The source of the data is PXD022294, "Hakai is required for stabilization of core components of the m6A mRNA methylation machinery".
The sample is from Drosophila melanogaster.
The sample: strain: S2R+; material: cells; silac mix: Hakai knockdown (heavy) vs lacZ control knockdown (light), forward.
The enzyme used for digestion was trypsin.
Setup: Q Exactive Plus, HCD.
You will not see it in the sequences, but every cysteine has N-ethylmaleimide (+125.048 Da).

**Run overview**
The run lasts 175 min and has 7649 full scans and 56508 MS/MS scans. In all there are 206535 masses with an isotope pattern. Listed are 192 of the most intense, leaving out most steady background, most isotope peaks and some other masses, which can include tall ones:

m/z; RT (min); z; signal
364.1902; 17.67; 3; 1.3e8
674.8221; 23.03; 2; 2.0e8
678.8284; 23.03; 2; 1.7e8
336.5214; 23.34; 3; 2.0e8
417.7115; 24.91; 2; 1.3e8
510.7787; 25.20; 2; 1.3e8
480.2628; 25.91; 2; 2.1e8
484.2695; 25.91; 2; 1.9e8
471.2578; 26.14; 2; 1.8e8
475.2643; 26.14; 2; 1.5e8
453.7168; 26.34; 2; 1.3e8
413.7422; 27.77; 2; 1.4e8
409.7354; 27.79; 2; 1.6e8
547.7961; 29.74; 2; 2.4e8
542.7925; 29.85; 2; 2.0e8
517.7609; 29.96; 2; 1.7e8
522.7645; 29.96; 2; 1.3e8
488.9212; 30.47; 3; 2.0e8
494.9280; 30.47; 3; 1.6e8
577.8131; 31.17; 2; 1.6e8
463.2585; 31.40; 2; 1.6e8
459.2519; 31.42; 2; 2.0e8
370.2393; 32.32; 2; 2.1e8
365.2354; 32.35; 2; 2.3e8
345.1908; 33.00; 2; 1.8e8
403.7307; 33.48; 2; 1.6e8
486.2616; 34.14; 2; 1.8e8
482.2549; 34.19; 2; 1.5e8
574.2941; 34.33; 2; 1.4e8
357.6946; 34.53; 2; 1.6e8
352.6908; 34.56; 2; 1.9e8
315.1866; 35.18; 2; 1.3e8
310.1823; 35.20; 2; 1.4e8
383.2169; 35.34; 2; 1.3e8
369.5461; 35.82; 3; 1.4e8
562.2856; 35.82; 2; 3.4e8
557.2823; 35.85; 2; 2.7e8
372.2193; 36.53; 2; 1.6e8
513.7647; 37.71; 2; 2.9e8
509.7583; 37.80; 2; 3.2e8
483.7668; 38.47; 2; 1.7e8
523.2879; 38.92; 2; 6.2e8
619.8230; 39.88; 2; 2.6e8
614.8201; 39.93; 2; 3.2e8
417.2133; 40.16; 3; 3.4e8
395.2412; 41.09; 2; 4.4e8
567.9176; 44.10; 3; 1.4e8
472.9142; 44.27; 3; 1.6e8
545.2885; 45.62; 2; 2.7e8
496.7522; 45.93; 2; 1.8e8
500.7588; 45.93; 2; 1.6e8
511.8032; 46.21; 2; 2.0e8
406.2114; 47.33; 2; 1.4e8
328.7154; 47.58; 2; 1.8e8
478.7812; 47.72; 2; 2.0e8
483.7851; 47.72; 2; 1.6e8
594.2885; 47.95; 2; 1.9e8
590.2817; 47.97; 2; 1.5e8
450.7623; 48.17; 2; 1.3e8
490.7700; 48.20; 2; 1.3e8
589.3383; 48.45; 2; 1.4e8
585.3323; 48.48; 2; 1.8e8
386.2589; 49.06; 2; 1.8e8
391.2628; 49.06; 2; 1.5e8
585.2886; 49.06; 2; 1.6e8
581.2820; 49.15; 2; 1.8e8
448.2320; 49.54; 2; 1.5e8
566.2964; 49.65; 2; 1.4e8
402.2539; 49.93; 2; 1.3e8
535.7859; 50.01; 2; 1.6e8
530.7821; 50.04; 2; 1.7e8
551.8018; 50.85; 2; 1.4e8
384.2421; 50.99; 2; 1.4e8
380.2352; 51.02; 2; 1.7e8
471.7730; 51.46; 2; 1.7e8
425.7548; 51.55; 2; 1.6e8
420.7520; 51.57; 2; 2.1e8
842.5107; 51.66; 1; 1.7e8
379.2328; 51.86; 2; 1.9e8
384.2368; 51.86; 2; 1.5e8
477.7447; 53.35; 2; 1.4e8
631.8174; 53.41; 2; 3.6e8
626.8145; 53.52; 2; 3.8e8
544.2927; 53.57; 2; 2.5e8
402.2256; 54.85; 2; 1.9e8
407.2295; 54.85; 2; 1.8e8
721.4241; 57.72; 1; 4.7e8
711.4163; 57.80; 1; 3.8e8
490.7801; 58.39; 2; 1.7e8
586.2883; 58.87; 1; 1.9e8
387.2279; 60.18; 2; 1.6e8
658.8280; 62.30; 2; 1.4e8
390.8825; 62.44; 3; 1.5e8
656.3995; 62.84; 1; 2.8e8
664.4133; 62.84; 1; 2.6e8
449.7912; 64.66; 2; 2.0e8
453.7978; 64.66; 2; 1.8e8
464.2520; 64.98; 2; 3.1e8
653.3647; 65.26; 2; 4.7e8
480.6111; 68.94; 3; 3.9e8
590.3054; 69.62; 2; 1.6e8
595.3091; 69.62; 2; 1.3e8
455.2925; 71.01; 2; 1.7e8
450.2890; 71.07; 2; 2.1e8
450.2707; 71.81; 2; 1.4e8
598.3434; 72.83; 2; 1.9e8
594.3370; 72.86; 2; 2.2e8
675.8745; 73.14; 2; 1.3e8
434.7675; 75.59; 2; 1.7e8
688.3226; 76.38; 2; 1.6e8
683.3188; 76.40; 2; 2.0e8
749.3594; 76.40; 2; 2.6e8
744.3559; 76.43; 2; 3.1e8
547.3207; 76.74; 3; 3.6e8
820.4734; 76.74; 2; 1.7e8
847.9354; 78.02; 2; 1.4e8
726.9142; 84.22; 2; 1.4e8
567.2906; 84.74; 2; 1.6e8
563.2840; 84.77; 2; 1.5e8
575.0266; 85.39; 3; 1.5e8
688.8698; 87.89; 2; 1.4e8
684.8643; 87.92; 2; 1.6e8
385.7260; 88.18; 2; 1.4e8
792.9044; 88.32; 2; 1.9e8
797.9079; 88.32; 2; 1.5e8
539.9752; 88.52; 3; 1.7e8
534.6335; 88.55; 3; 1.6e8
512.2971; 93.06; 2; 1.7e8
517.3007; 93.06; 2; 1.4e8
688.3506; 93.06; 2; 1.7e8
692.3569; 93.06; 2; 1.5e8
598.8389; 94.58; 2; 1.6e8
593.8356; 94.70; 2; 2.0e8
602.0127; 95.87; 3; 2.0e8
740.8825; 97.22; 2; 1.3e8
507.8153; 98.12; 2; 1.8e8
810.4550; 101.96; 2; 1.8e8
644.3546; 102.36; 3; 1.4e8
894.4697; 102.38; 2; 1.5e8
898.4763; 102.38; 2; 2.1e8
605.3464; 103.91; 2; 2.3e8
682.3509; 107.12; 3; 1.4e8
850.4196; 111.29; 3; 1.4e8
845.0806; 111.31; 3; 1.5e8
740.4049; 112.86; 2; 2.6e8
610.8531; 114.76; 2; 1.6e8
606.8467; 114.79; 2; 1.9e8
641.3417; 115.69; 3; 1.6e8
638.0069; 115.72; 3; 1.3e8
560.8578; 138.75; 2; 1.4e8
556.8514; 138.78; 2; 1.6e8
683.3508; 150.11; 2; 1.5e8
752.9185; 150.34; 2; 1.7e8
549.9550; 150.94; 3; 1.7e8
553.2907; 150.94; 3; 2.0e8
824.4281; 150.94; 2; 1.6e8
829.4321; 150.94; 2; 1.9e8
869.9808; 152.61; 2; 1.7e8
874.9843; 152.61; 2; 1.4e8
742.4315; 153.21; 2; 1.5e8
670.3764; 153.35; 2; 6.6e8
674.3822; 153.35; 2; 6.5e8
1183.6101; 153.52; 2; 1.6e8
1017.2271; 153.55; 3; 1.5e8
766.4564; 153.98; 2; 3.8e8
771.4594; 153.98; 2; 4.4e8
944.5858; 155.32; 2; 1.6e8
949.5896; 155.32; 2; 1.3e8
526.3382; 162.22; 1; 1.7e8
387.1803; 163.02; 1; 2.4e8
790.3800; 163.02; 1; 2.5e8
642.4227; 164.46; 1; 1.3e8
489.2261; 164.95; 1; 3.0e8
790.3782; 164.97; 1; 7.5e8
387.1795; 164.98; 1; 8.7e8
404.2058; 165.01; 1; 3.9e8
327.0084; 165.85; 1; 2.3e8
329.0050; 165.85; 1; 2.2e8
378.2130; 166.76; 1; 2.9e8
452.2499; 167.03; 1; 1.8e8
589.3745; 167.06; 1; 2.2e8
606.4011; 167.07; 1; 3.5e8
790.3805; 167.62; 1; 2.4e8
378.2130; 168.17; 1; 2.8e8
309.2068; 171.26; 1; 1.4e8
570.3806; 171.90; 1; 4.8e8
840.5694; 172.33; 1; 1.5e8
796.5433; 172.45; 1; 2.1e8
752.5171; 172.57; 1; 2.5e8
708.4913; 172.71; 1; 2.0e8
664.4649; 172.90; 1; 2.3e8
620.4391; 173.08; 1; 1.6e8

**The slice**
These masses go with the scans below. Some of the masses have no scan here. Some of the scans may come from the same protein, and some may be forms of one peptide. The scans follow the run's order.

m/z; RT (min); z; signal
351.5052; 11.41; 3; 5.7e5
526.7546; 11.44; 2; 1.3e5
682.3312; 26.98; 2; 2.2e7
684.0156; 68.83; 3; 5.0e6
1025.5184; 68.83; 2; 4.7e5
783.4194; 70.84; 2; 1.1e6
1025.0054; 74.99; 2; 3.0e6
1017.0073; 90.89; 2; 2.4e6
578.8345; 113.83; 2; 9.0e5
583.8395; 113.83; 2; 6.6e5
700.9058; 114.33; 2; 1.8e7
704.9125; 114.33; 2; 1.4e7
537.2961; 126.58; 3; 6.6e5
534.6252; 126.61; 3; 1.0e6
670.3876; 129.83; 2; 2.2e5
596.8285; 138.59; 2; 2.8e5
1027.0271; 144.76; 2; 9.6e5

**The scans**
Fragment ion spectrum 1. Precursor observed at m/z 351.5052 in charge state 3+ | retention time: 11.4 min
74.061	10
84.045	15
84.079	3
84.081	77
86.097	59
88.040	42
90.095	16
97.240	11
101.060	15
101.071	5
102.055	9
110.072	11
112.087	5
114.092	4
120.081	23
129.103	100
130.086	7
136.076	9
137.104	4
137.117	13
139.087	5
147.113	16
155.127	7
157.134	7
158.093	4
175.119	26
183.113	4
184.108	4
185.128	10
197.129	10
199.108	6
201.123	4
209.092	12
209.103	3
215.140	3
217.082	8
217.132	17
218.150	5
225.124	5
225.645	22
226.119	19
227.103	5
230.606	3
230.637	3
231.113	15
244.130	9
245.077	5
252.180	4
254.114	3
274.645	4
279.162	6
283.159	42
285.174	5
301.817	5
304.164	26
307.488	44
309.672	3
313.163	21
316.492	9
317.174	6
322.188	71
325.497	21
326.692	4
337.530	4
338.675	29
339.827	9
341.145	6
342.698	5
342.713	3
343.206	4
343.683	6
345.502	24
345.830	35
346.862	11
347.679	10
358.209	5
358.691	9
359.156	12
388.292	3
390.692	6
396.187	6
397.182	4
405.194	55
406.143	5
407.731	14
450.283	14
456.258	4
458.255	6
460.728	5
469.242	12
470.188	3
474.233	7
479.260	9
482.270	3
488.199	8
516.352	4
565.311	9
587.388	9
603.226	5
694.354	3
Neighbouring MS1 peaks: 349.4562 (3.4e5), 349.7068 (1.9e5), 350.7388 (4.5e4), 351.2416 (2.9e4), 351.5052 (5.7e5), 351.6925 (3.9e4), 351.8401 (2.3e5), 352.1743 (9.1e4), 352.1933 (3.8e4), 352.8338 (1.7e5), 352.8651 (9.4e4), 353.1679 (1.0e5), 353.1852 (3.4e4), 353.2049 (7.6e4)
Assignment: DKDEDKFR, probability 99%
Source protein: FI06802p (CG31120-RB, B8A3W8)
Interpreted peaks: 175.119 (y(1)); 322.188 (y(2)); 450.283 (y(3)); 225.645 (y(3)++); 565.311 (y(4)); 283.159 (y(4)++); 694.354 (y(5)); 347.679 (y(5)++); 405.194 (y(6)++); 469.242 (y(7)++); 313.163 (y(7)+++); 244.130 (b(2)); 359.156 (b(3)); 488.199 (b(4)); 603.226 (b(5)); 158.093 (y(1)-NH3); 217.132 (y(3)-NH3++); 274.645 (y(4)-NH3++); 338.675 (y(5)-H2O++); 396.187 (y(6)-H2O++); 460.728 (y(7)-NH3++); 226.119 (b(2)-H2O); 227.103 (b(2)-NH3); 341.145 (b(3)-H2O); 470.188 (b(4)-H2O); 88.040 (a(1)); 345.502 (prec-H2O+++); 345.830 (prec-NH3+++); 84.045 (imm(E-H2O)); 84.081 (imm(K-NH3)); 102.055 (imm(E)); 112.087 (imm(R-NH3)); 120.081 (imm(F))

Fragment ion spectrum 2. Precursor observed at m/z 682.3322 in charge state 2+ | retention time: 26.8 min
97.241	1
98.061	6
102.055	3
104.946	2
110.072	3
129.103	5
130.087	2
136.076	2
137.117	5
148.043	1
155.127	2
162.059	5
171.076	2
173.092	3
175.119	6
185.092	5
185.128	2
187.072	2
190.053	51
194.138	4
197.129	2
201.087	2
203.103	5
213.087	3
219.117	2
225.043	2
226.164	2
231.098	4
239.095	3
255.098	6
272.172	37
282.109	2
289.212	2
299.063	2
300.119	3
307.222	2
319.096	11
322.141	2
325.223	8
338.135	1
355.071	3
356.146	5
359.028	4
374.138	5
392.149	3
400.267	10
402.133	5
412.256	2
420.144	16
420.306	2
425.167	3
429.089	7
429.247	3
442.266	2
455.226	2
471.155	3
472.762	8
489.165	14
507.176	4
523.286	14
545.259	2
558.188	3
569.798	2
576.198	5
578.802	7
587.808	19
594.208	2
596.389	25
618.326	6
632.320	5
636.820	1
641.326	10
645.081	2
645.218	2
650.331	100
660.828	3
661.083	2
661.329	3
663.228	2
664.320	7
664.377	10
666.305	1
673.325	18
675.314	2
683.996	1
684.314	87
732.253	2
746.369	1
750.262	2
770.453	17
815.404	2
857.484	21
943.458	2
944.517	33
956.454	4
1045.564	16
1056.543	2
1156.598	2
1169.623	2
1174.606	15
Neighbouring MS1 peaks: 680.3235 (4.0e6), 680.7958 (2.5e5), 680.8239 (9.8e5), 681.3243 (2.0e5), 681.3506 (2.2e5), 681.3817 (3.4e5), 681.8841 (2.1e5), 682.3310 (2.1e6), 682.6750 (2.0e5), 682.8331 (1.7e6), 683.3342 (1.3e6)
Assignment: (ac)-M(ox)ETSSSSPVKPR, probability 99%
Source protein: FI06802p (CG31120-RB, B8A3W8)
Interpreted peaks: 175.119 (y(1)); 272.172 (y(2)); 400.267 (y(3)); 596.389 (y(5)); 770.453 (y(7)); 857.484 (y(8)); 429.247 (y(8)++); 944.517 (y(9)); 472.762 (y(9)++); 1045.564 (y(10)); 523.286 (y(10)++); 1174.606 (y(11)); 587.808 (y(11)++); 190.053 (b(1)); 319.096 (b(2)); 420.144 (b(3)); 507.176 (b(4)); 594.208 (b(5)); 1156.598 (y(11)-H2O); 578.802 (y(11)-H2O++); 255.098 (b(2)-CH4SO); 356.146 (b(3)-CH4SO); 402.133 (b(3)-H2O); 489.165 (b(4)-H2O); 576.198 (b(5)-H2O); 663.228 (b(6)-H2O); 750.262 (b(7)-H2O); 162.059 (a(1)); 392.149 (a(3)); 650.331 (prec-CH4SO++); 673.325 (prec-H2O++); 185.092 (int. SP); 197.129 (int. PV); 203.103 (int. ET-CO); 213.087 (int. ET-H2O); 231.098 (int. ET); 325.223 (int. PVK); 412.256 (int. SPVK); 102.055 (imm(E))

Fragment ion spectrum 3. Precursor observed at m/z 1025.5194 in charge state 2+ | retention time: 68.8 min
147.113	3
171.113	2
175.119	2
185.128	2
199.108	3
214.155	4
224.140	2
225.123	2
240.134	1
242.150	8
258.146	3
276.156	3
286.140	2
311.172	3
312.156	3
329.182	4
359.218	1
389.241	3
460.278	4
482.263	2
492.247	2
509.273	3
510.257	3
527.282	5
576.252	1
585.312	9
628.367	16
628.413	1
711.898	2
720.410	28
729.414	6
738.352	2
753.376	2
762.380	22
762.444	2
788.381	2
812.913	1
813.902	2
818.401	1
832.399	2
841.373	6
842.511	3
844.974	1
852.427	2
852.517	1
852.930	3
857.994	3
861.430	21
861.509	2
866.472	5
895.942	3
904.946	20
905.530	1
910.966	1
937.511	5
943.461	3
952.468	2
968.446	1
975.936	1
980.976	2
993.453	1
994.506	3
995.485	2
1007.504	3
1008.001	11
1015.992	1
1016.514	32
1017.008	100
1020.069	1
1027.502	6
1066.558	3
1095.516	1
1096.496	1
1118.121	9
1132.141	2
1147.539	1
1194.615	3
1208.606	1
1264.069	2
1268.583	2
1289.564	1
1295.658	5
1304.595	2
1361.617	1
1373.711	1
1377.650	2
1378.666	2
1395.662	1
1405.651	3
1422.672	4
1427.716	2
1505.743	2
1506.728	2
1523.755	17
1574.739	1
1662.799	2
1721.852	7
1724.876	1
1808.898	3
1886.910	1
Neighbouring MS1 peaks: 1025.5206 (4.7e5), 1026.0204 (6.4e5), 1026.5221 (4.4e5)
Assignment: QLSPTPMTQEAHTPAALEK, probability 99%
Source protein: FI06802p (CG31120-RB, B8A3W8)
Interpreted peaks: 147.113 (y(1)); 276.156 (y(2)); 389.241 (y(3)); 460.278 (y(4)); 628.367 (y(6)); 729.414 (y(7)); 866.472 (y(8)); 937.511 (y(9)); 1066.558 (y(10)); 1194.615 (y(11)); 1295.658 (y(12)); 1523.755 (y(14)); 762.380 (y(14)++); 812.913 (y(15)++); 1721.852 (y(16)); 861.430 (y(16)++); 1808.898 (y(17)); 904.946 (y(17)++); 242.150 (b(2)); 329.182 (b(3)); 527.282 (b(5)); 1422.672 (b(13)); 952.468 (b(18)++); 258.146 (y(2)-H2O); 1505.743 (y(14)-H2O); 1506.728 (y(14)-NH3); 753.376 (y(14)-H2O++); 852.427 (y(16)-H2O++); 895.942 (y(17)-H2O++); 224.140 (b(2)-H2O); 225.123 (b(2)-NH3); 311.172 (b(3)-H2O); 312.156 (b(3)-NH3); 509.273 (b(5)-H2O); 510.257 (b(5)-NH3); 738.352 (b(7)-NH3); 1095.516 (b(10)-H2O); 1096.496 (b(10)-NH3); 1304.595 (b(12)-NH3); 1405.651 (b(13)-NH3); 1886.910 (b(18)-NH3); 943.461 (b(18)-H2O++); 214.155 (a(2)); 1016.514 (prec-H2O++); 1017.008 (prec-NH3++); 171.113 (int. PT-CO); 185.128 (int. AL); 199.108 (int. PT); 240.134 (int. PAA); 286.140 (int. SPT); 482.263 (int. PAALE); 852.930 (y(16)-H2O++ 13C)

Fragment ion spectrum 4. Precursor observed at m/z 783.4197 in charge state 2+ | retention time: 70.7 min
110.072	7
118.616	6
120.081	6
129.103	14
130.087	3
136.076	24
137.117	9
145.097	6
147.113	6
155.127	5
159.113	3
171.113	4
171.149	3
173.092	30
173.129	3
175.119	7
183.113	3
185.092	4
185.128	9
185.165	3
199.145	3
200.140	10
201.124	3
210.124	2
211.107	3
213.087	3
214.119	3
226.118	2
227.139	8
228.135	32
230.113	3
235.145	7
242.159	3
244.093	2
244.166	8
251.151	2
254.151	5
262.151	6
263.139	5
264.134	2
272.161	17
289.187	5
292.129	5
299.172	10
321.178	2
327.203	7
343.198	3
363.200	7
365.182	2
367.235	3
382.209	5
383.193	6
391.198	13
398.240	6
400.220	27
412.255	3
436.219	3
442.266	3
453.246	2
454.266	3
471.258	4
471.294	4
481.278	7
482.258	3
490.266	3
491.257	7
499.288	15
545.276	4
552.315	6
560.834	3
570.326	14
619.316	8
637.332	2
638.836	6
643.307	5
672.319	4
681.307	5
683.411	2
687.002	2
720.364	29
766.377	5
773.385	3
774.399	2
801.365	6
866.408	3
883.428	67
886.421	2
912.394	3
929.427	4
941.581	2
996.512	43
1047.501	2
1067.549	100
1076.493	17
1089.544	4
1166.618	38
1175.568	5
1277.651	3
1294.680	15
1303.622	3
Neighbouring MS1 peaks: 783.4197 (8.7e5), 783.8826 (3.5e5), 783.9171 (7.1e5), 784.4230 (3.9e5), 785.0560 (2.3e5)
Assignment: TAVQVAIYTQQTSR, probability 99%
Source protein: FI06802p (CG31120-RB, B8A3W8)
Interpreted peaks: 175.119 (y(1)); 262.151 (y(2)); 363.200 (y(3)); 491.257 (y(4)); 619.316 (y(5)); 720.364 (y(6)); 883.428 (y(7)); 996.512 (y(8)); 1067.549 (y(9)); 1166.618 (y(10)); 1294.680 (y(11)); 173.092 (b(2)); 272.161 (b(3)); 400.220 (b(4)); 499.288 (b(5)); 570.326 (b(6)); 683.411 (b(7)); 866.408 (y(7)-NH3); 1277.651 (y(11)-NH3); 638.836 (y(11)-H2O++); 254.151 (b(3)-H2O); 382.209 (b(4)-H2O); 383.193 (b(4)-NH3); 481.278 (b(5)-H2O); 482.258 (b(5)-NH3); 552.315 (b(6)-H2O); 145.097 (a(2)); 244.166 (a(3)); 471.294 (a(5)); 171.113 (int. AV); 185.128 (int. AI); 200.140 (int. VQ-CO); 228.135 (int. VQ); 230.113 (int. TQ); 299.172 (int. AVQ); 327.203 (int. VQV); 398.240 (int. AVQV); 412.255 (int. QVAI); 136.076 (imm(Y))

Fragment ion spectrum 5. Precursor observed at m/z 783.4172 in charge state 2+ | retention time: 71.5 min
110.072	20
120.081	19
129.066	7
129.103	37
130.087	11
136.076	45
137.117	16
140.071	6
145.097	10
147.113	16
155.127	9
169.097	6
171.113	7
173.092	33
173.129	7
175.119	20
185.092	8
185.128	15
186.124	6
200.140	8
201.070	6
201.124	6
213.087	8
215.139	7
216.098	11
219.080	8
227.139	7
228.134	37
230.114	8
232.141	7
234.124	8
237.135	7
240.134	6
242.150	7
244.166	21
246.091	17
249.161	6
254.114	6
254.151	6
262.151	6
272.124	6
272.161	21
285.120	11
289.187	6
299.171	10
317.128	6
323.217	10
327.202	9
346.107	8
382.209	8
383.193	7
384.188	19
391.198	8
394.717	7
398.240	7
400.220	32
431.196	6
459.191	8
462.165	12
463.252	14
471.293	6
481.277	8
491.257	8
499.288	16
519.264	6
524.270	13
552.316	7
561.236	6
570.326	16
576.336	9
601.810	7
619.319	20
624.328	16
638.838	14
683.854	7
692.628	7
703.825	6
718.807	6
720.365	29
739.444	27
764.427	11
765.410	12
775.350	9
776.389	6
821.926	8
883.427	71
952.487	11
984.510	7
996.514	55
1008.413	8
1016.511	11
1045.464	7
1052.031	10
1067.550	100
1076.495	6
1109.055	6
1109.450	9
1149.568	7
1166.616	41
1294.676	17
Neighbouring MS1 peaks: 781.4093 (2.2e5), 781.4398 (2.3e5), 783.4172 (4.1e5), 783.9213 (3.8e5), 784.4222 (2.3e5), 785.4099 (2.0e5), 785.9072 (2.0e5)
Same precursor as scan 4. Recurring here: scan 4's y(4), y(5), y(6), y(7), y(8), y(9), y(10) and y(11).
Assignment: TAVQVAIYTQQTSR, probability 99%
Source protein: FI06802p (CG31120-RB, B8A3W8)
Interpreted peaks: 175.119 (y(1)); 262.151 (y(2)); 491.257 (y(4)); 619.319 (y(5)); 720.365 (y(6)); 883.427 (y(7)); 996.514 (y(8)); 1067.550 (y(9)); 1166.616 (y(10)); 1294.676 (y(11)); 173.092 (b(2)); 272.161 (b(3)); 400.220 (b(4)); 499.288 (b(5)); 570.326 (b(6)); 638.838 (y(11)-H2O++); 254.151 (b(3)-H2O); 382.209 (b(4)-H2O); 383.193 (b(4)-NH3); 481.277 (b(5)-H2O); 552.316 (b(6)-H2O); 145.097 (a(2)); 244.166 (a(3)); 471.293 (a(5)); 171.113 (int. AV); 185.128 (int. AI); 200.140 (int. VQ-CO); 228.134 (int. VQ); 230.114 (int. TQ); 299.171 (int. AVQ); 327.202 (int. VQV); 398.240 (int. AVQV); 136.076 (imm(Y))

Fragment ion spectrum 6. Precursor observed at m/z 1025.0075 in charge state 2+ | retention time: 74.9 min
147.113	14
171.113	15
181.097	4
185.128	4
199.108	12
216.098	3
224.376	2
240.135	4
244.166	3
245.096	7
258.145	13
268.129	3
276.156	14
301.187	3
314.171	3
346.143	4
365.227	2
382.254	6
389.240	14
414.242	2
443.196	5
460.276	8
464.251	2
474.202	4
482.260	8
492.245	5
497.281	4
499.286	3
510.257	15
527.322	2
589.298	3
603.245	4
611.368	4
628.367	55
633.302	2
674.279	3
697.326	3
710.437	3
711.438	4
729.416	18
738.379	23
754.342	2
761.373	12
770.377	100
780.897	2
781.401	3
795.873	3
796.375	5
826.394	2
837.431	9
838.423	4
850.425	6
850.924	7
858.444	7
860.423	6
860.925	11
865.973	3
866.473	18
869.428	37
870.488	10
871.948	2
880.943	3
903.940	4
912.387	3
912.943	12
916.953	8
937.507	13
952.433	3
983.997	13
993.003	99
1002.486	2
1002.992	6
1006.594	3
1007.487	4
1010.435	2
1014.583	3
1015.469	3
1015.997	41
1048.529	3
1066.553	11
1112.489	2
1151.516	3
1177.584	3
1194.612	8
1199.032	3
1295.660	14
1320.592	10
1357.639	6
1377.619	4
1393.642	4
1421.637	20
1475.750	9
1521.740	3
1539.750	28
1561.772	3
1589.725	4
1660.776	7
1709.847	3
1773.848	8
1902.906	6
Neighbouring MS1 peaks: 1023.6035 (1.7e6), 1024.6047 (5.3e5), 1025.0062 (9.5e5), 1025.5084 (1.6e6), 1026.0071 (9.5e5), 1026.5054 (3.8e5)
Against scan 3, this peptide measures about 1.02 Da lighter. The peaks in common include scan 3's y(4), y(6), y(7), y(8), y(9), y(10), y(11) and y(12). Shifted by that mass: scan 3's b(13) to 1421.637.
Assignment: (pyro)-QLSPTPM(ox)TQEAHTPAALEK, probability 99%
Source protein: FI06802p (CG31120-RB, B8A3W8)
Interpreted peaks: 147.113 (y(1)); 276.156 (y(2)); 389.240 (y(3)); 460.276 (y(4)); 628.367 (y(6)); 729.416 (y(7)); 866.473 (y(8)); 937.507 (y(9)); 1066.553 (y(10)); 1194.612 (y(11)); 1295.660 (y(12)); 1539.750 (y(14)); 770.377 (y(14)++); 869.428 (y(16)++); 912.943 (y(17)++); 510.257 (b(5)); 754.342 (b(7)); 1112.489 (b(10)); 1320.592 (b(12)); 1421.637 (b(13)); 1589.725 (b(15)); 1660.776 (b(16)); 1773.848 (b(17)); 1902.906 (b(18)); 258.145 (y(2)-H2O); 1177.584 (y(11)-NH3); 1475.750 (y(14)-CH4SO); 1521.740 (y(14)-H2O); 738.379 (y(14)-CH4SO++); 761.373 (y(14)-H2O++); 837.431 (y(16)-CH4SO++); 860.423 (y(16)-H2O++); 880.943 (y(17)-CH4SO++); 903.940 (y(17)-H2O++); 492.245 (b(5)-H2O); 589.298 (b(6)-H2O); 1357.639 (b(13)-CH4SO); 1709.847 (b(17)-CH4SO); 482.260 (a(5)); 1393.642 (a(13)); 993.003 (prec-CH4SO++); 1015.997 (prec-H2O++); 171.113 (int. PT-CO); 181.097 (int. PT-H2O); 185.128 (int. AL); 199.108 (int. PT); 240.135 (int. PAA); 245.096 (int. PM(ox)); 314.171 (int. ALE); 346.143 (int. TPM(ox)); 443.196 (int. PTPM(ox)); 474.202 (int. PM(ox)TQ); 603.245 (int. PM(ox)TQE); 674.279 (int. PM(ox)TQEA); 860.925 (y(16)-H2O++ 13C)

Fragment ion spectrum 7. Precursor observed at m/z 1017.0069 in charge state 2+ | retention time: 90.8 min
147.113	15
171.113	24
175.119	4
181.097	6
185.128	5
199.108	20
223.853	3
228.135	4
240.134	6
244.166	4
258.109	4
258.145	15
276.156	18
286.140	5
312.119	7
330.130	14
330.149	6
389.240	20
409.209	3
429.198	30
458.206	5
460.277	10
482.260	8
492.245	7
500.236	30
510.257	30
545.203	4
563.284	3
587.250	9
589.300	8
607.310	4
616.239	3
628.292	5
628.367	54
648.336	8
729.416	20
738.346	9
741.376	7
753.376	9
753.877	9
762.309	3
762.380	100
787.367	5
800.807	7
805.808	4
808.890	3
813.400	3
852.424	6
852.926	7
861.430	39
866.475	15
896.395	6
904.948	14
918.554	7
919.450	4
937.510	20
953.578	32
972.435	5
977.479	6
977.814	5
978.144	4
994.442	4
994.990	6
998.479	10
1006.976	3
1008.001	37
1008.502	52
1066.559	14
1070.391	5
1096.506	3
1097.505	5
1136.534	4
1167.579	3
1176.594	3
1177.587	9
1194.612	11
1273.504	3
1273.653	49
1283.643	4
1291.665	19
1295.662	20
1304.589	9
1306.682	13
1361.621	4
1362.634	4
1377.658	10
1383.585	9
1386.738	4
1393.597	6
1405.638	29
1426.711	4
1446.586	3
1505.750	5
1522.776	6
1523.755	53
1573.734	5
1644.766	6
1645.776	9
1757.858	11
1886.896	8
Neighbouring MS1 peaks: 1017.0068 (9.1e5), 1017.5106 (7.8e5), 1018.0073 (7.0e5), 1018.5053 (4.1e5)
Against scan 6, this peptide measures about 16.00 Da lighter. Recurring here: scan 6's y(4), y(6), y(7), y(8), y(9), y(10), y(11) and y(12). Moved by the same mass: scan 6's b(7) to 738.346, b(10) to 1096.506, b(12) to 1304.589, b(13) to 1405.638, b(15) to 1573.734.
Assignment: (pyro)-QLSPTPMTQEAHTPAALEK, probability 99%
Source protein: FI06802p (CG31120-RB, B8A3W8)
Interpreted peaks: 147.113 (y(1)); 276.156 (y(2)); 389.240 (y(3)); 460.277 (y(4)); 628.367 (y(6)); 729.416 (y(7)); 866.475 (y(8)); 937.510 (y(9)); 1066.559 (y(10)); 1194.612 (y(11)); 1295.662 (y(12)); 648.336 (y(12)++); 1426.711 (y(13)); 1523.755 (y(14)); 762.380 (y(14)++); 861.430 (y(16)++); 904.948 (y(17)++); 409.209 (b(4)); 510.257 (b(5)); 607.310 (b(6)); 738.346 (b(7)); 1096.506 (b(10)); 1304.589 (b(12)); 1405.638 (b(13)); 1573.734 (b(15)); 787.367 (b(15)++); 1644.766 (b(16)); 1757.858 (b(17)); 1886.896 (b(18)); 258.145 (y(2)-H2O); 1176.594 (y(11)-H2O); 1177.587 (y(11)-NH3); 1505.750 (y(14)-H2O); 753.376 (y(14)-H2O++); 852.424 (y(16)-H2O++); 852.926 (y(16)-NH3++); 492.245 (b(5)-H2O); 589.300 (b(6)-H2O); 482.260 (a(5)); 1377.658 (a(13)); 1008.001 (prec-H2O++); 171.113 (int. PT-CO); 181.097 (int. PT-H2O); 185.128 (int. AL); 199.108 (int. PT); 240.134 (int. PAA); 258.109 (int. QE); 286.140 (int. SPT); 330.149 (int. TPM); 458.206 (int. PMTQ); 587.250 (int. PMTQE); 753.877 (y(14)-H2O++ 13C); 1008.502 (prec-H2O++ 13C); 1645.776 (b(16) 13C)

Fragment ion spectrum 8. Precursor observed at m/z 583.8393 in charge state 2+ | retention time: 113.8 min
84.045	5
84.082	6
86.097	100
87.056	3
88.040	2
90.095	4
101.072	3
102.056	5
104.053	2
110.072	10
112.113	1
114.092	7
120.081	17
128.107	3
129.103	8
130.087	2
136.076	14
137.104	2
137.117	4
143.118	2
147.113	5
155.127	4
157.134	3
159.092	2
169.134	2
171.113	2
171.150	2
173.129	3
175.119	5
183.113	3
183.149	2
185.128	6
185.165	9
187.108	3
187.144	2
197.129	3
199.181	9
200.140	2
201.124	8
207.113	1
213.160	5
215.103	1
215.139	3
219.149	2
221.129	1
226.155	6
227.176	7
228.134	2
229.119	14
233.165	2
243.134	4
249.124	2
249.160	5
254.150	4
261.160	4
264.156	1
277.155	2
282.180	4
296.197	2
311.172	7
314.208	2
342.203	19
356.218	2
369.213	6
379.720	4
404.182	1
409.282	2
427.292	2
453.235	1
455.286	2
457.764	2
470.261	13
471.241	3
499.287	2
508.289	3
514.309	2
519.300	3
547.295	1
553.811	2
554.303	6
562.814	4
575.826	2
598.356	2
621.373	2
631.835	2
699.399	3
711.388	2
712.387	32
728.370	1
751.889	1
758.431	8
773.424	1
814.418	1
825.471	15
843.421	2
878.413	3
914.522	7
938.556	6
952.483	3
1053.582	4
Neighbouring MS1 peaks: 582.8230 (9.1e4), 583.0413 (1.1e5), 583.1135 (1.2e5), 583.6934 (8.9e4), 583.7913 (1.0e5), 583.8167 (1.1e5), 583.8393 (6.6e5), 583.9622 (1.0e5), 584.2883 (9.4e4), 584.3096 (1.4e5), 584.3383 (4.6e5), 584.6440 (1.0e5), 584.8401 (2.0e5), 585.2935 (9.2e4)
Assignment: LDLLEITSPR(+10), probability 99%
Source protein: RE23670p (Dmel\CG10914, Q8SZ15)
Interpreted peaks: 185.128 (y(1)); 282.180 (y(2)); 369.213 (y(3)); 470.261 (y(4)); 712.387 (y(6)); 825.471 (y(7)); 938.556 (y(8)); 1053.582 (y(9)); 229.119 (b(2)); 342.203 (b(3)); 455.286 (b(4)); 453.235 (y(4)-NH3); 201.124 (a(2)); 314.208 (a(3)); 427.292 (a(4)); 187.144 (int. IT-CO); 197.129 (int. IT-H2O); 199.181 (int. LL-CO); 215.139 (int. IT); 227.176 (int. LL); 243.134 (int. LE); 356.218 (int. LLE); 84.045 (imm(E-H2O)); 86.097 (imm(L/I)); 88.040 (imm(D)); 102.056 (imm(E))

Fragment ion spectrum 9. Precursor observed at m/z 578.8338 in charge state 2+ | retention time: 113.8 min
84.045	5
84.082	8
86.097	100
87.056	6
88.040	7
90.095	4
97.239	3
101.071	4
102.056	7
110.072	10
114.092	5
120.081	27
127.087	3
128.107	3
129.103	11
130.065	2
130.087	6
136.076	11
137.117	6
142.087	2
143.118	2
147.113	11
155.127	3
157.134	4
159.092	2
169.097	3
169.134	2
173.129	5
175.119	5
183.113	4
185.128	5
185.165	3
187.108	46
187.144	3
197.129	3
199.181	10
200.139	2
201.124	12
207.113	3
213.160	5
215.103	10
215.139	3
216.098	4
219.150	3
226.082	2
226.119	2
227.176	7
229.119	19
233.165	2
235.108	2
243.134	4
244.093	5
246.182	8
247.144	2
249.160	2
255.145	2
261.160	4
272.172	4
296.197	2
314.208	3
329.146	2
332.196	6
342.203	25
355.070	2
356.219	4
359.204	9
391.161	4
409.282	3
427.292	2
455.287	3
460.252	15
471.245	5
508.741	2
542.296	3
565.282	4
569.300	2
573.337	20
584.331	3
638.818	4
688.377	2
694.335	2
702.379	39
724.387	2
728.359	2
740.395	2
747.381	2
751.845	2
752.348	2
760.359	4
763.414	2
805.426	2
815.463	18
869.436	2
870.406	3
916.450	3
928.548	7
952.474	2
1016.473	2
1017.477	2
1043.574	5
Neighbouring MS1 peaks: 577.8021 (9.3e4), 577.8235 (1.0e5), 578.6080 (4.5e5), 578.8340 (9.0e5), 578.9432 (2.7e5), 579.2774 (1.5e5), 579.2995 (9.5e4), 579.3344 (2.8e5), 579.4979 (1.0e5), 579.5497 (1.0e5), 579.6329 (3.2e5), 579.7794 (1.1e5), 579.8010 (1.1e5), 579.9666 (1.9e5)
Against scan 8, this peptide measures about 10.01 Da lighter. The peaks in common include scan 8's b(2), b(3) and b(4). Moved by the same mass: that scan's y(1) to 175.119, y(2) to 272.172, y(3) to 359.204, y(4) to 460.252, y(6) to 702.379.
Assignment: LDLLEITSPR, probability 99%
Source protein: RE23670p (Dmel\CG10914, Q8SZ15)
Interpreted peaks: 175.119 (y(1)); 272.172 (y(2)); 359.204 (y(3)); 460.252 (y(4)); 573.337 (y(5)); 702.379 (y(6)); 815.463 (y(7)); 928.548 (y(8)); 1043.574 (y(9)); 229.119 (b(2)); 342.203 (b(3)); 455.287 (b(4)); 584.331 (b(5)); 255.145 (y(2)-NH3); 201.124 (a(2)); 314.208 (a(3)); 427.292 (a(4)); 187.144 (int. IT-CO); 197.129 (int. IT-H2O); 199.181 (int. LL-CO); 215.139 (int. IT); 227.176 (int. LL); 243.134 (int. LE); 356.219 (int. LLE); 471.245 (int. DLLE); 84.045 (imm(E-H2O)); 86.097 (imm(L/I)); 88.040 (imm(D)); 102.056 (imm(E))
Probable second peptide in the scan: DVNEFLM(ox)EHLDEVK (3+, m/z 578.61): 147.113 (y(1)); 215.103 (b(2)); 246.182 (y(2)); 329.146 (b(3)); 740.395 (y(6)); 869.436 (y(7)); 1016.473 (y(8))

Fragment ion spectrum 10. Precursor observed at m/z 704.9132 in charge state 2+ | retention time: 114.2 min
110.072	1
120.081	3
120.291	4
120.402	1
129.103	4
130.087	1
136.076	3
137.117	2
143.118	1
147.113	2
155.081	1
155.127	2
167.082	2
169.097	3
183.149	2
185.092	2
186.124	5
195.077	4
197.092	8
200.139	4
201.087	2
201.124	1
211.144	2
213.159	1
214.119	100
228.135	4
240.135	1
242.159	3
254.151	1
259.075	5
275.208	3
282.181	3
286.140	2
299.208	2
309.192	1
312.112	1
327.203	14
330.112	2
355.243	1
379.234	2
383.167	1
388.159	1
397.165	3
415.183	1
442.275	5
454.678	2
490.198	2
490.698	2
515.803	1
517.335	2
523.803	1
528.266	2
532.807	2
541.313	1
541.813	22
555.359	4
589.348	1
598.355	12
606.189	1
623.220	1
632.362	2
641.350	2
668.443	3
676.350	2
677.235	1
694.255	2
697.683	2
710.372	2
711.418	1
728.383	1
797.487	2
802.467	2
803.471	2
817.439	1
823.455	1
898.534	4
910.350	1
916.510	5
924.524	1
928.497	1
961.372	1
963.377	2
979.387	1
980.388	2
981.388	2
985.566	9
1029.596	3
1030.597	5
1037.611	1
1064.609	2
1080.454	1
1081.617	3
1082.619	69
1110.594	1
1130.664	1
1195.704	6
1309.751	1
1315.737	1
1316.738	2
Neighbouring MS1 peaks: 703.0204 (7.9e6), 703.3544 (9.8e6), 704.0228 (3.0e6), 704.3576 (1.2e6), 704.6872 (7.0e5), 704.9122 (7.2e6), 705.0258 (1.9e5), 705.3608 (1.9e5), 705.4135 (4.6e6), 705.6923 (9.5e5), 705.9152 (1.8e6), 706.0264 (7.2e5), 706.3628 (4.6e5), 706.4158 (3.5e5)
Assignment: VNLPSTEILSLSK(+8), probability 99%
Source protein: FI06802p (CG31120-RB, B8A3W8)
Interpreted peaks: 155.127 (y(1)); 242.159 (y(2)); 355.243 (y(3)); 442.275 (y(4)); 555.359 (y(5)); 668.443 (y(6)); 797.487 (y(7)); 898.534 (y(8)); 985.566 (y(9)); 1082.619 (y(10)); 541.813 (y(10)++); 1195.704 (y(11)); 598.355 (y(11)++); 1309.751 (y(12)); 214.119 (b(2)); 327.203 (b(3)); 137.117 (y(1)-H2O); 1064.609 (y(10)-H2O); 532.807 (y(10)-H2O++); 589.348 (y(11)-H2O++); 197.092 (b(2)-NH3); 309.192 (b(3)-H2O); 186.124 (a(2)); 299.208 (a(3)); 167.082 (int. PS-H2O); 183.149 (int. LP-CO); 185.092 (int. PS); 200.139 (int. NL-CO); 201.124 (int. LS); 211.144 (int. LP); 228.135 (int. NL); 286.140 (int. PST); 415.183 (int. PSTE); 528.266 (int. PSTEI); 641.350 (int. PSTEIL)

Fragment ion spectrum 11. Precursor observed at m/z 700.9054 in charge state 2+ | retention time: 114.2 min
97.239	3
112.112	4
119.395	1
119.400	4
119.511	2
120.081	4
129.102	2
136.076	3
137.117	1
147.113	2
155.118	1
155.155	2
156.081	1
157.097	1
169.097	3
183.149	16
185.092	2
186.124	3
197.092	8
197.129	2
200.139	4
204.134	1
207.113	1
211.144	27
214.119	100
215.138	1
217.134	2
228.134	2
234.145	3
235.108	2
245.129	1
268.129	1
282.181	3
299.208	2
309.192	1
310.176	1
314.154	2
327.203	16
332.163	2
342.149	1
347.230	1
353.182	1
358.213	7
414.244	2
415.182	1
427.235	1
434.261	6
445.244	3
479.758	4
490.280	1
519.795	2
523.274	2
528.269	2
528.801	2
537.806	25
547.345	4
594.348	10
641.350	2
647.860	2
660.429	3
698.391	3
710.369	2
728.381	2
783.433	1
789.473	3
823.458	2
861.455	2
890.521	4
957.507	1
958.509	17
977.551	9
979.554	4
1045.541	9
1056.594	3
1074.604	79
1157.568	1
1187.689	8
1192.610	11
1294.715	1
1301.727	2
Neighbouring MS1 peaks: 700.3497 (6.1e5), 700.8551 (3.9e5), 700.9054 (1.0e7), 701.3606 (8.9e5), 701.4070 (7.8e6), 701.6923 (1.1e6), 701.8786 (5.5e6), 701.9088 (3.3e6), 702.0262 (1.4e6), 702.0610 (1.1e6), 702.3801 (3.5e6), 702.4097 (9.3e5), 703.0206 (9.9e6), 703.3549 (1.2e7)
Against scan 10, this peptide measures about 8.02 Da lighter. Shared peaks include scan 10's b(2) and b(3). Moved by the same mass: scan 10's y(1) to 147.113, y(2) to 234.145, y(3) to 347.230, y(4) to 434.261, y(5) to 547.345.
Assignment: VNLPSTEILSLSK, probability 99%
Source protein: FI06802p (CG31120-RB, B8A3W8)
Interpreted peaks: 147.113 (y(1)); 234.145 (y(2)); 347.230 (y(3)); 434.261 (y(4)); 547.345 (y(5)); 660.429 (y(6)); 789.473 (y(7)); 890.521 (y(8)); 977.551 (y(9)); 1074.604 (y(10)); 537.806 (y(10)++); 1187.689 (y(11)); 594.348 (y(11)++); 1301.727 (y(12)); 214.119 (b(2)); 327.203 (b(3)); 129.102 (y(1)-H2O); 1056.594 (y(10)-H2O); 528.801 (y(10)-H2O++); 197.092 (b(2)-NH3); 309.192 (b(3)-H2O); 310.176 (b(3)-NH3); 186.124 (a(2)); 299.208 (a(3)); 157.097 (int. PS-CO); 183.149 (int. LP-CO); 185.092 (int. PS); 200.139 (int. NL-CO); 211.144 (int. LP); 228.134 (int. NL); 415.182 (int. PSTE); 528.269 (int. PSTEI); 641.350 (int. PSTEIL)

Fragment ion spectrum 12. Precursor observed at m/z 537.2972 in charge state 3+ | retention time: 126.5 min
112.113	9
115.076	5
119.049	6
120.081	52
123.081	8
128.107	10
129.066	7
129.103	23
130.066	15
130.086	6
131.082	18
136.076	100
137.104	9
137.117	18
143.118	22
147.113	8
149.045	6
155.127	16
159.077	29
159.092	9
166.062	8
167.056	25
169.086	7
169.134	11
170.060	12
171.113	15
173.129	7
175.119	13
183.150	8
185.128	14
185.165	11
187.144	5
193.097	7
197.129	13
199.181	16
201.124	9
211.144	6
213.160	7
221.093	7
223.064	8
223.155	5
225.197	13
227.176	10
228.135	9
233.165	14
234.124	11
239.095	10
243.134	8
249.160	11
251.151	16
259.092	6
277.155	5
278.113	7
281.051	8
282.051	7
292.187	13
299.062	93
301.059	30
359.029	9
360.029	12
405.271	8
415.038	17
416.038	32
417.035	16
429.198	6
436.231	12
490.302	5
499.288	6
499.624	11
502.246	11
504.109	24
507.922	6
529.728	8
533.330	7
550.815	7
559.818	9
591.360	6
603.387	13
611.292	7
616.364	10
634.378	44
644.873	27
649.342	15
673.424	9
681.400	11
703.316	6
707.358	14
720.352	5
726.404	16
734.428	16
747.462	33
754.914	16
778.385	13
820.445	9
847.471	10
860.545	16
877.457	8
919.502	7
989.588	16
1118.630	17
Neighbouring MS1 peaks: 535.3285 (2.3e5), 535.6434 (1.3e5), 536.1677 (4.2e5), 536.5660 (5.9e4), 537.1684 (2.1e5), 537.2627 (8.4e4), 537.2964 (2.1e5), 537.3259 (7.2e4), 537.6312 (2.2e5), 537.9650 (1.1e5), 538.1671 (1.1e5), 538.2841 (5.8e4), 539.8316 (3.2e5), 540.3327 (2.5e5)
Assignment: TGYGIEELITQLHK(+8), probability 99%
Source protein: RE23670p (Dmel\CG10914, Q8SZ15)
Interpreted peaks: 155.127 (y(1)); 292.187 (y(2)); 405.271 (y(3)); 533.330 (y(4)); 634.378 (y(5)); 747.462 (y(6)); 860.545 (y(7)); 989.588 (y(8)); 1118.630 (y(9)); 559.818 (y(9)++); 616.364 (y(10)++); 644.873 (y(11)++); 726.404 (y(12)++); 754.914 (y(13)++); 159.077 (b(2)); 137.117 (y(1)-H2O); 550.815 (y(9)-H2O++); 131.082 (a(2)); 278.113 (int. GYG); 429.198 (int. GIEE); 136.076 (imm(Y))

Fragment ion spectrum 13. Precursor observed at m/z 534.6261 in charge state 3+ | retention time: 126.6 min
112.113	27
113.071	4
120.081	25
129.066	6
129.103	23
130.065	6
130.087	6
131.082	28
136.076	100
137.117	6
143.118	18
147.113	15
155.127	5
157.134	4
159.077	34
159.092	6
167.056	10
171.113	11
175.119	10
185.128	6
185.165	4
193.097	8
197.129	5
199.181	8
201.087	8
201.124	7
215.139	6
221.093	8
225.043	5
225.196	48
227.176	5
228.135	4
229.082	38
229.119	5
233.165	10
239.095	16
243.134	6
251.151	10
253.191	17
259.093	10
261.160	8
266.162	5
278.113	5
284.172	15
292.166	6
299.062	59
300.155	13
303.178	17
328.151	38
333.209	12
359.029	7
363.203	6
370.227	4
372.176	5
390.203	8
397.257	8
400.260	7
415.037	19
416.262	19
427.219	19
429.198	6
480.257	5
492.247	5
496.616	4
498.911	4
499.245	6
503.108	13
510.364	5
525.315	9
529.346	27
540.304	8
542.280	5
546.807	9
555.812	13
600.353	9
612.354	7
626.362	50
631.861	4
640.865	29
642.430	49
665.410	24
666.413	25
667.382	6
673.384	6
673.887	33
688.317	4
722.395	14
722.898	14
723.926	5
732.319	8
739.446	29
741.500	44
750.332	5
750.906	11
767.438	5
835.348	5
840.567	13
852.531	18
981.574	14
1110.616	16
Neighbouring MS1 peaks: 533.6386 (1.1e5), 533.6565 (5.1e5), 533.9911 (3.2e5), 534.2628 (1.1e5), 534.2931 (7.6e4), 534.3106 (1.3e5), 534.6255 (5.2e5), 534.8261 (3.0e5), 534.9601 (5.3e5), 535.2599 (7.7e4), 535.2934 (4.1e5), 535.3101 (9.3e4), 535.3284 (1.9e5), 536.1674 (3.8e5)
Compared with scan 12, this peptide measures about 8.01 Da lighter. Shared peaks include that scan's b(2). Shifted by that mass: that scan's y(1) to 147.113, y(2) to 284.172, y(3) to 397.257, y(4) to 525.315, y(5) to 626.362.
Assignment: TGYGIEELITQLHK, probability 99%
Source protein: RE23670p (Dmel\CG10914, Q8SZ15)
Interpreted peaks: 147.113 (y(1)); 284.172 (y(2)); 397.257 (y(3)); 525.315 (y(4)); 626.362 (y(5)); 739.446 (y(6)); 370.227 (y(6)++); 852.531 (y(7)); 981.574 (y(8)); 1110.616 (y(9)); 555.812 (y(9)++); 612.354 (y(10)++); 640.865 (y(11)++); 722.395 (y(12)++); 750.906 (y(13)++); 159.077 (b(2)); 492.247 (b(5)); 750.332 (b(7)); 129.103 (y(1)-H2O); 130.087 (y(1)-NH3); 266.162 (y(2)-H2O); 546.807 (y(9)-H2O++); 631.861 (y(11)-H2O++); 732.319 (b(7)-H2O); 131.082 (a(2)); 278.113 (int. GYG); 300.155 (int. GIE); 372.176 (int. IEE); 429.198 (int. GIEE); 480.257 (int. TQLH); 136.076 (imm(Y)); 722.898 (y(12)++ 13C)

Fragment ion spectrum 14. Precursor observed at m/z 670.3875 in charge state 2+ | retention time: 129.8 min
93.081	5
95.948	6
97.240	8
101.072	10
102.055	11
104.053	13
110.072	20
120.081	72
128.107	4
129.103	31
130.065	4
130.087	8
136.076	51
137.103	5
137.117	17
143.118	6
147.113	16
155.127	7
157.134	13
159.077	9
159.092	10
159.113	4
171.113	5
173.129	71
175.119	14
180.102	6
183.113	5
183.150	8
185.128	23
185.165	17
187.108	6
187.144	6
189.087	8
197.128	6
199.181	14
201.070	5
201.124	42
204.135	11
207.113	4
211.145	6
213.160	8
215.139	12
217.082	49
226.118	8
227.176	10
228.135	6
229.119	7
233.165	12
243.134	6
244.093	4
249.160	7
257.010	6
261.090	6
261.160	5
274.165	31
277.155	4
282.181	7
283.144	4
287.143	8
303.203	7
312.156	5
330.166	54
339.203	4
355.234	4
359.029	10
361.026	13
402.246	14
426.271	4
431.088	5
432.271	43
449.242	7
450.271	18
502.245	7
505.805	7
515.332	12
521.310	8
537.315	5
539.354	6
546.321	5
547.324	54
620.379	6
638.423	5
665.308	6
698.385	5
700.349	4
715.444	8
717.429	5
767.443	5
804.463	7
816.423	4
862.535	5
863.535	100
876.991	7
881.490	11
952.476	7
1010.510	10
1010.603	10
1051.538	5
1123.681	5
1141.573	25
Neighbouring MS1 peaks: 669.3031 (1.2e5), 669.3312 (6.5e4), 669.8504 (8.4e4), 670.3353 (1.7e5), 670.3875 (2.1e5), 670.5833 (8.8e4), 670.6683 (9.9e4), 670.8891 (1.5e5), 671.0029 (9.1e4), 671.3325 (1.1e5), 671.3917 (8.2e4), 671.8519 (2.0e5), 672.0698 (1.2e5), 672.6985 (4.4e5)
Assignment: SELFPQVLAAVR(+10), probability 99%
Source protein: Kelch-like protein diablo (KLHL18, Q9VGE5)
Interpreted peaks: 185.128 (y(1)); 355.234 (y(3)); 426.271 (y(4)); 539.354 (y(5)); 638.423 (y(6)); 863.535 (y(8)); 432.271 (y(8)++); 1010.603 (y(9)); 505.805 (y(9)++); 1123.681 (y(10)); 217.082 (b(2)); 330.166 (b(3)); 312.156 (b(3)-H2O); 189.087 (a(2)); 101.072 (imm(Q)); 102.055 (imm(E)); 120.081 (imm(F))

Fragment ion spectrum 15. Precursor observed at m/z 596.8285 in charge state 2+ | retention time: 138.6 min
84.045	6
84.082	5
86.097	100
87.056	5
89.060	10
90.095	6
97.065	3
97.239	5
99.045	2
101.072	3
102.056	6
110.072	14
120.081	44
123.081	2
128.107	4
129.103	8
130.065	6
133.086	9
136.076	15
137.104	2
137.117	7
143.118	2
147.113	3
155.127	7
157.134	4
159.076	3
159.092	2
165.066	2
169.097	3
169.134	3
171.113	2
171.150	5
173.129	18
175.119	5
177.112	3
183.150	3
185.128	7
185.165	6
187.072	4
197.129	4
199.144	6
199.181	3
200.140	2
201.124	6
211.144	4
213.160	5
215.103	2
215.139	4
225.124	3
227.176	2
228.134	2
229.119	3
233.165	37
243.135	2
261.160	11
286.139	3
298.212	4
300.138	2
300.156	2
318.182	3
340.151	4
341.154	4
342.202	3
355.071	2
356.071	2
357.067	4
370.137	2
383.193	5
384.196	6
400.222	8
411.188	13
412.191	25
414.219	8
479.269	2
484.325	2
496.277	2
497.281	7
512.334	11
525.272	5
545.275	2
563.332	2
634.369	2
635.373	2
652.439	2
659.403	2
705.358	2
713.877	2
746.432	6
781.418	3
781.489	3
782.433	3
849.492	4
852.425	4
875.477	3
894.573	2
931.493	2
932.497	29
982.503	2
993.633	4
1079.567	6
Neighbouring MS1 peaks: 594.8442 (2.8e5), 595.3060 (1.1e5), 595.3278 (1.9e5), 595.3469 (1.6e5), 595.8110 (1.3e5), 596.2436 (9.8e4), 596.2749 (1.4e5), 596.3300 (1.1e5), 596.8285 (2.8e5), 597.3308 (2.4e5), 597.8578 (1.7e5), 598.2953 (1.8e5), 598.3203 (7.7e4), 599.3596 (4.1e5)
Assignment: LFGESFPLFK(+8), probability 85%
Source protein: Kelch-like protein diablo (KLHL18, Q9VGE5)
Interpreted peaks: 155.127 (y(1)); 512.334 (y(4)); 659.403 (y(5)); 746.432 (y(6)); 875.477 (y(7)); 932.497 (y(8)); 1079.567 (y(9)); 261.160 (b(2)); 318.182 (b(3)); 137.117 (y(1)-H2O); 233.165 (a(2)); 84.045 (imm(E-H2O)); 86.097 (imm(L/I)); 102.056 (imm(E)); 120.081 (imm(F))

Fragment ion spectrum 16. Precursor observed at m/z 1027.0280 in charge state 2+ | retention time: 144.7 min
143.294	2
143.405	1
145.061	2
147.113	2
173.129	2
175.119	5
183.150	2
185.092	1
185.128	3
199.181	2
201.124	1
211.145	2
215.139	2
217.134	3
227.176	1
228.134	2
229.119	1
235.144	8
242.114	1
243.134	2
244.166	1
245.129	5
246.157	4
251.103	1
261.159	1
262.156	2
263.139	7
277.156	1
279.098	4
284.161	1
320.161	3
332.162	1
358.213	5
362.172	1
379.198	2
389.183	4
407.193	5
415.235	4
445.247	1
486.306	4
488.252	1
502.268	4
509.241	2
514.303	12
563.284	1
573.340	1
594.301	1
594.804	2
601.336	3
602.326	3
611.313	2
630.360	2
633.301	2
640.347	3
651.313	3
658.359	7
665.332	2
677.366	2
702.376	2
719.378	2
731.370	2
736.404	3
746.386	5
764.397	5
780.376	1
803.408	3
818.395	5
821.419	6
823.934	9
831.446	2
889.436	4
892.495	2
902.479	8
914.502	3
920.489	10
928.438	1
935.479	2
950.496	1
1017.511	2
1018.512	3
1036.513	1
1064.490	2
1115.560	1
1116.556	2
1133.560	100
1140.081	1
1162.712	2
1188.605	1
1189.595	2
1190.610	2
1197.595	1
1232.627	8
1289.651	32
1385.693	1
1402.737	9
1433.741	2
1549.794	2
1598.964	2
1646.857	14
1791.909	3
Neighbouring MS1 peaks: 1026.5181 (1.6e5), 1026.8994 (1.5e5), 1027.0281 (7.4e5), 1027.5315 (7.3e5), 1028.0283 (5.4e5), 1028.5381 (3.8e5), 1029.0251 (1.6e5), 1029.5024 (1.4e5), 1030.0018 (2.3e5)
Assignment: YVGSPFLGVPFASENLEAR, probability 99%
Source protein: RE23670p (Dmel\CG10914, Q8SZ15)
Interpreted peaks: 175.119 (y(1)); 246.157 (y(2)); 602.326 (y(5)); 731.370 (y(6)); 818.395 (y(7)); 889.436 (y(8)); 1036.513 (y(9)); 1133.560 (y(10)); 1232.627 (y(11)); 1289.651 (y(12)); 1402.737 (y(13)); 1549.794 (y(14)); 1646.857 (y(15)); 823.934 (y(15)++); 263.139 (b(2)); 320.161 (b(3)); 407.193 (b(4)); 651.313 (b(6)); 764.397 (b(7)); 821.419 (b(8)); 920.489 (b(9)); 245.129 (b(2)-H2O); 389.183 (b(4)-H2O); 633.301 (b(6)-H2O); 746.386 (b(7)-H2O); 803.408 (b(8)-H2O); 902.479 (b(9)-H2O); 235.144 (a(2)); 379.198 (a(4)); 736.404 (a(7)); 892.495 (a(9)); 1018.512 (prec-NH3++); 145.061 (int. GS); 185.092 (int. SP); 215.139 (int. LE-CO); 228.134 (int. NL); 242.114 (int. GSP); 243.134 (int. LE); 261.159 (int. FL); 332.162 (int. SPF); 358.213 (int. PFL); 415.235 (int. PFLG); 445.247 (int. SPFL); 514.303 (int. PFLGV)

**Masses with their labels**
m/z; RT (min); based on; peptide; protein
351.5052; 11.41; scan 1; DKDEDKFR; FI06802p (B8A3W8)
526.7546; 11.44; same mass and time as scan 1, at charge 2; DKDEDKFR; FI06802p (B8A3W8)
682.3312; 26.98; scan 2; (ac)-M(ox)ETSSSSPVKPR; FI06802p (B8A3W8)
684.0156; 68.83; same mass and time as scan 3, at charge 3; QLSPTPMTQEAHTPAALEK; FI06802p (B8A3W8)
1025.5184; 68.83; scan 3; QLSPTPMTQEAHTPAALEK; FI06802p (B8A3W8)
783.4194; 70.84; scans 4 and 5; TAVQVAIYTQQTSR; FI06802p (B8A3W8)
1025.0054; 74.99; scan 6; (pyro)-QLSPTPM(ox)TQEAHTPAALEK; FI06802p (B8A3W8)
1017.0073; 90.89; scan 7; (pyro)-QLSPTPMTQEAHTPAALEK; FI06802p (B8A3W8)
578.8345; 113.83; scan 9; LDLLEITSPR; RE23670p (Q8SZ15)
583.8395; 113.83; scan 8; LDLLEITSPR(+10); RE23670p (Q8SZ15)
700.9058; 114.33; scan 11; VNLPSTEILSLSK; FI06802p (B8A3W8)
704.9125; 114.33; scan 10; VNLPSTEILSLSK(+8); FI06802p (B8A3W8)
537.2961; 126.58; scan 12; TGYGIEELITQLHK(+8); RE23670p (Q8SZ15)
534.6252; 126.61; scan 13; TGYGIEELITQLHK; RE23670p (Q8SZ15)
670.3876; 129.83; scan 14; SELFPQVLAAVR(+10); KLHL18
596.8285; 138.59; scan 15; LFGESFPLFK(+8); KLHL18
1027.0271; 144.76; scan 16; YVGSPFLGVPFASENLEAR; RE23670p (Q8SZ15)

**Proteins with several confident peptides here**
- Scans 1, 2, 3, 4, 5, 6, 7, 10 and 11: 5 peptides of FI06802p (CG31120-RB, B8A3W8). These scans cover residues 24-35, 38-45, 73-85, 90-103 and 127-145 of its 559 residues.
- Scans 8, 9, 12, 13 and 16: 3 peptides of RE23670p (Dmel\CG10914, Q8SZ15). These scans cover residues 258-271, 468-477 and 510-528 of its 624 residues.
- Scans 14 and 15: 2 peptides of Kelch-like protein diablo (KLHL18, Q9VGE5). These scans cover residues 21-30 and 220-231 of its 575 residues.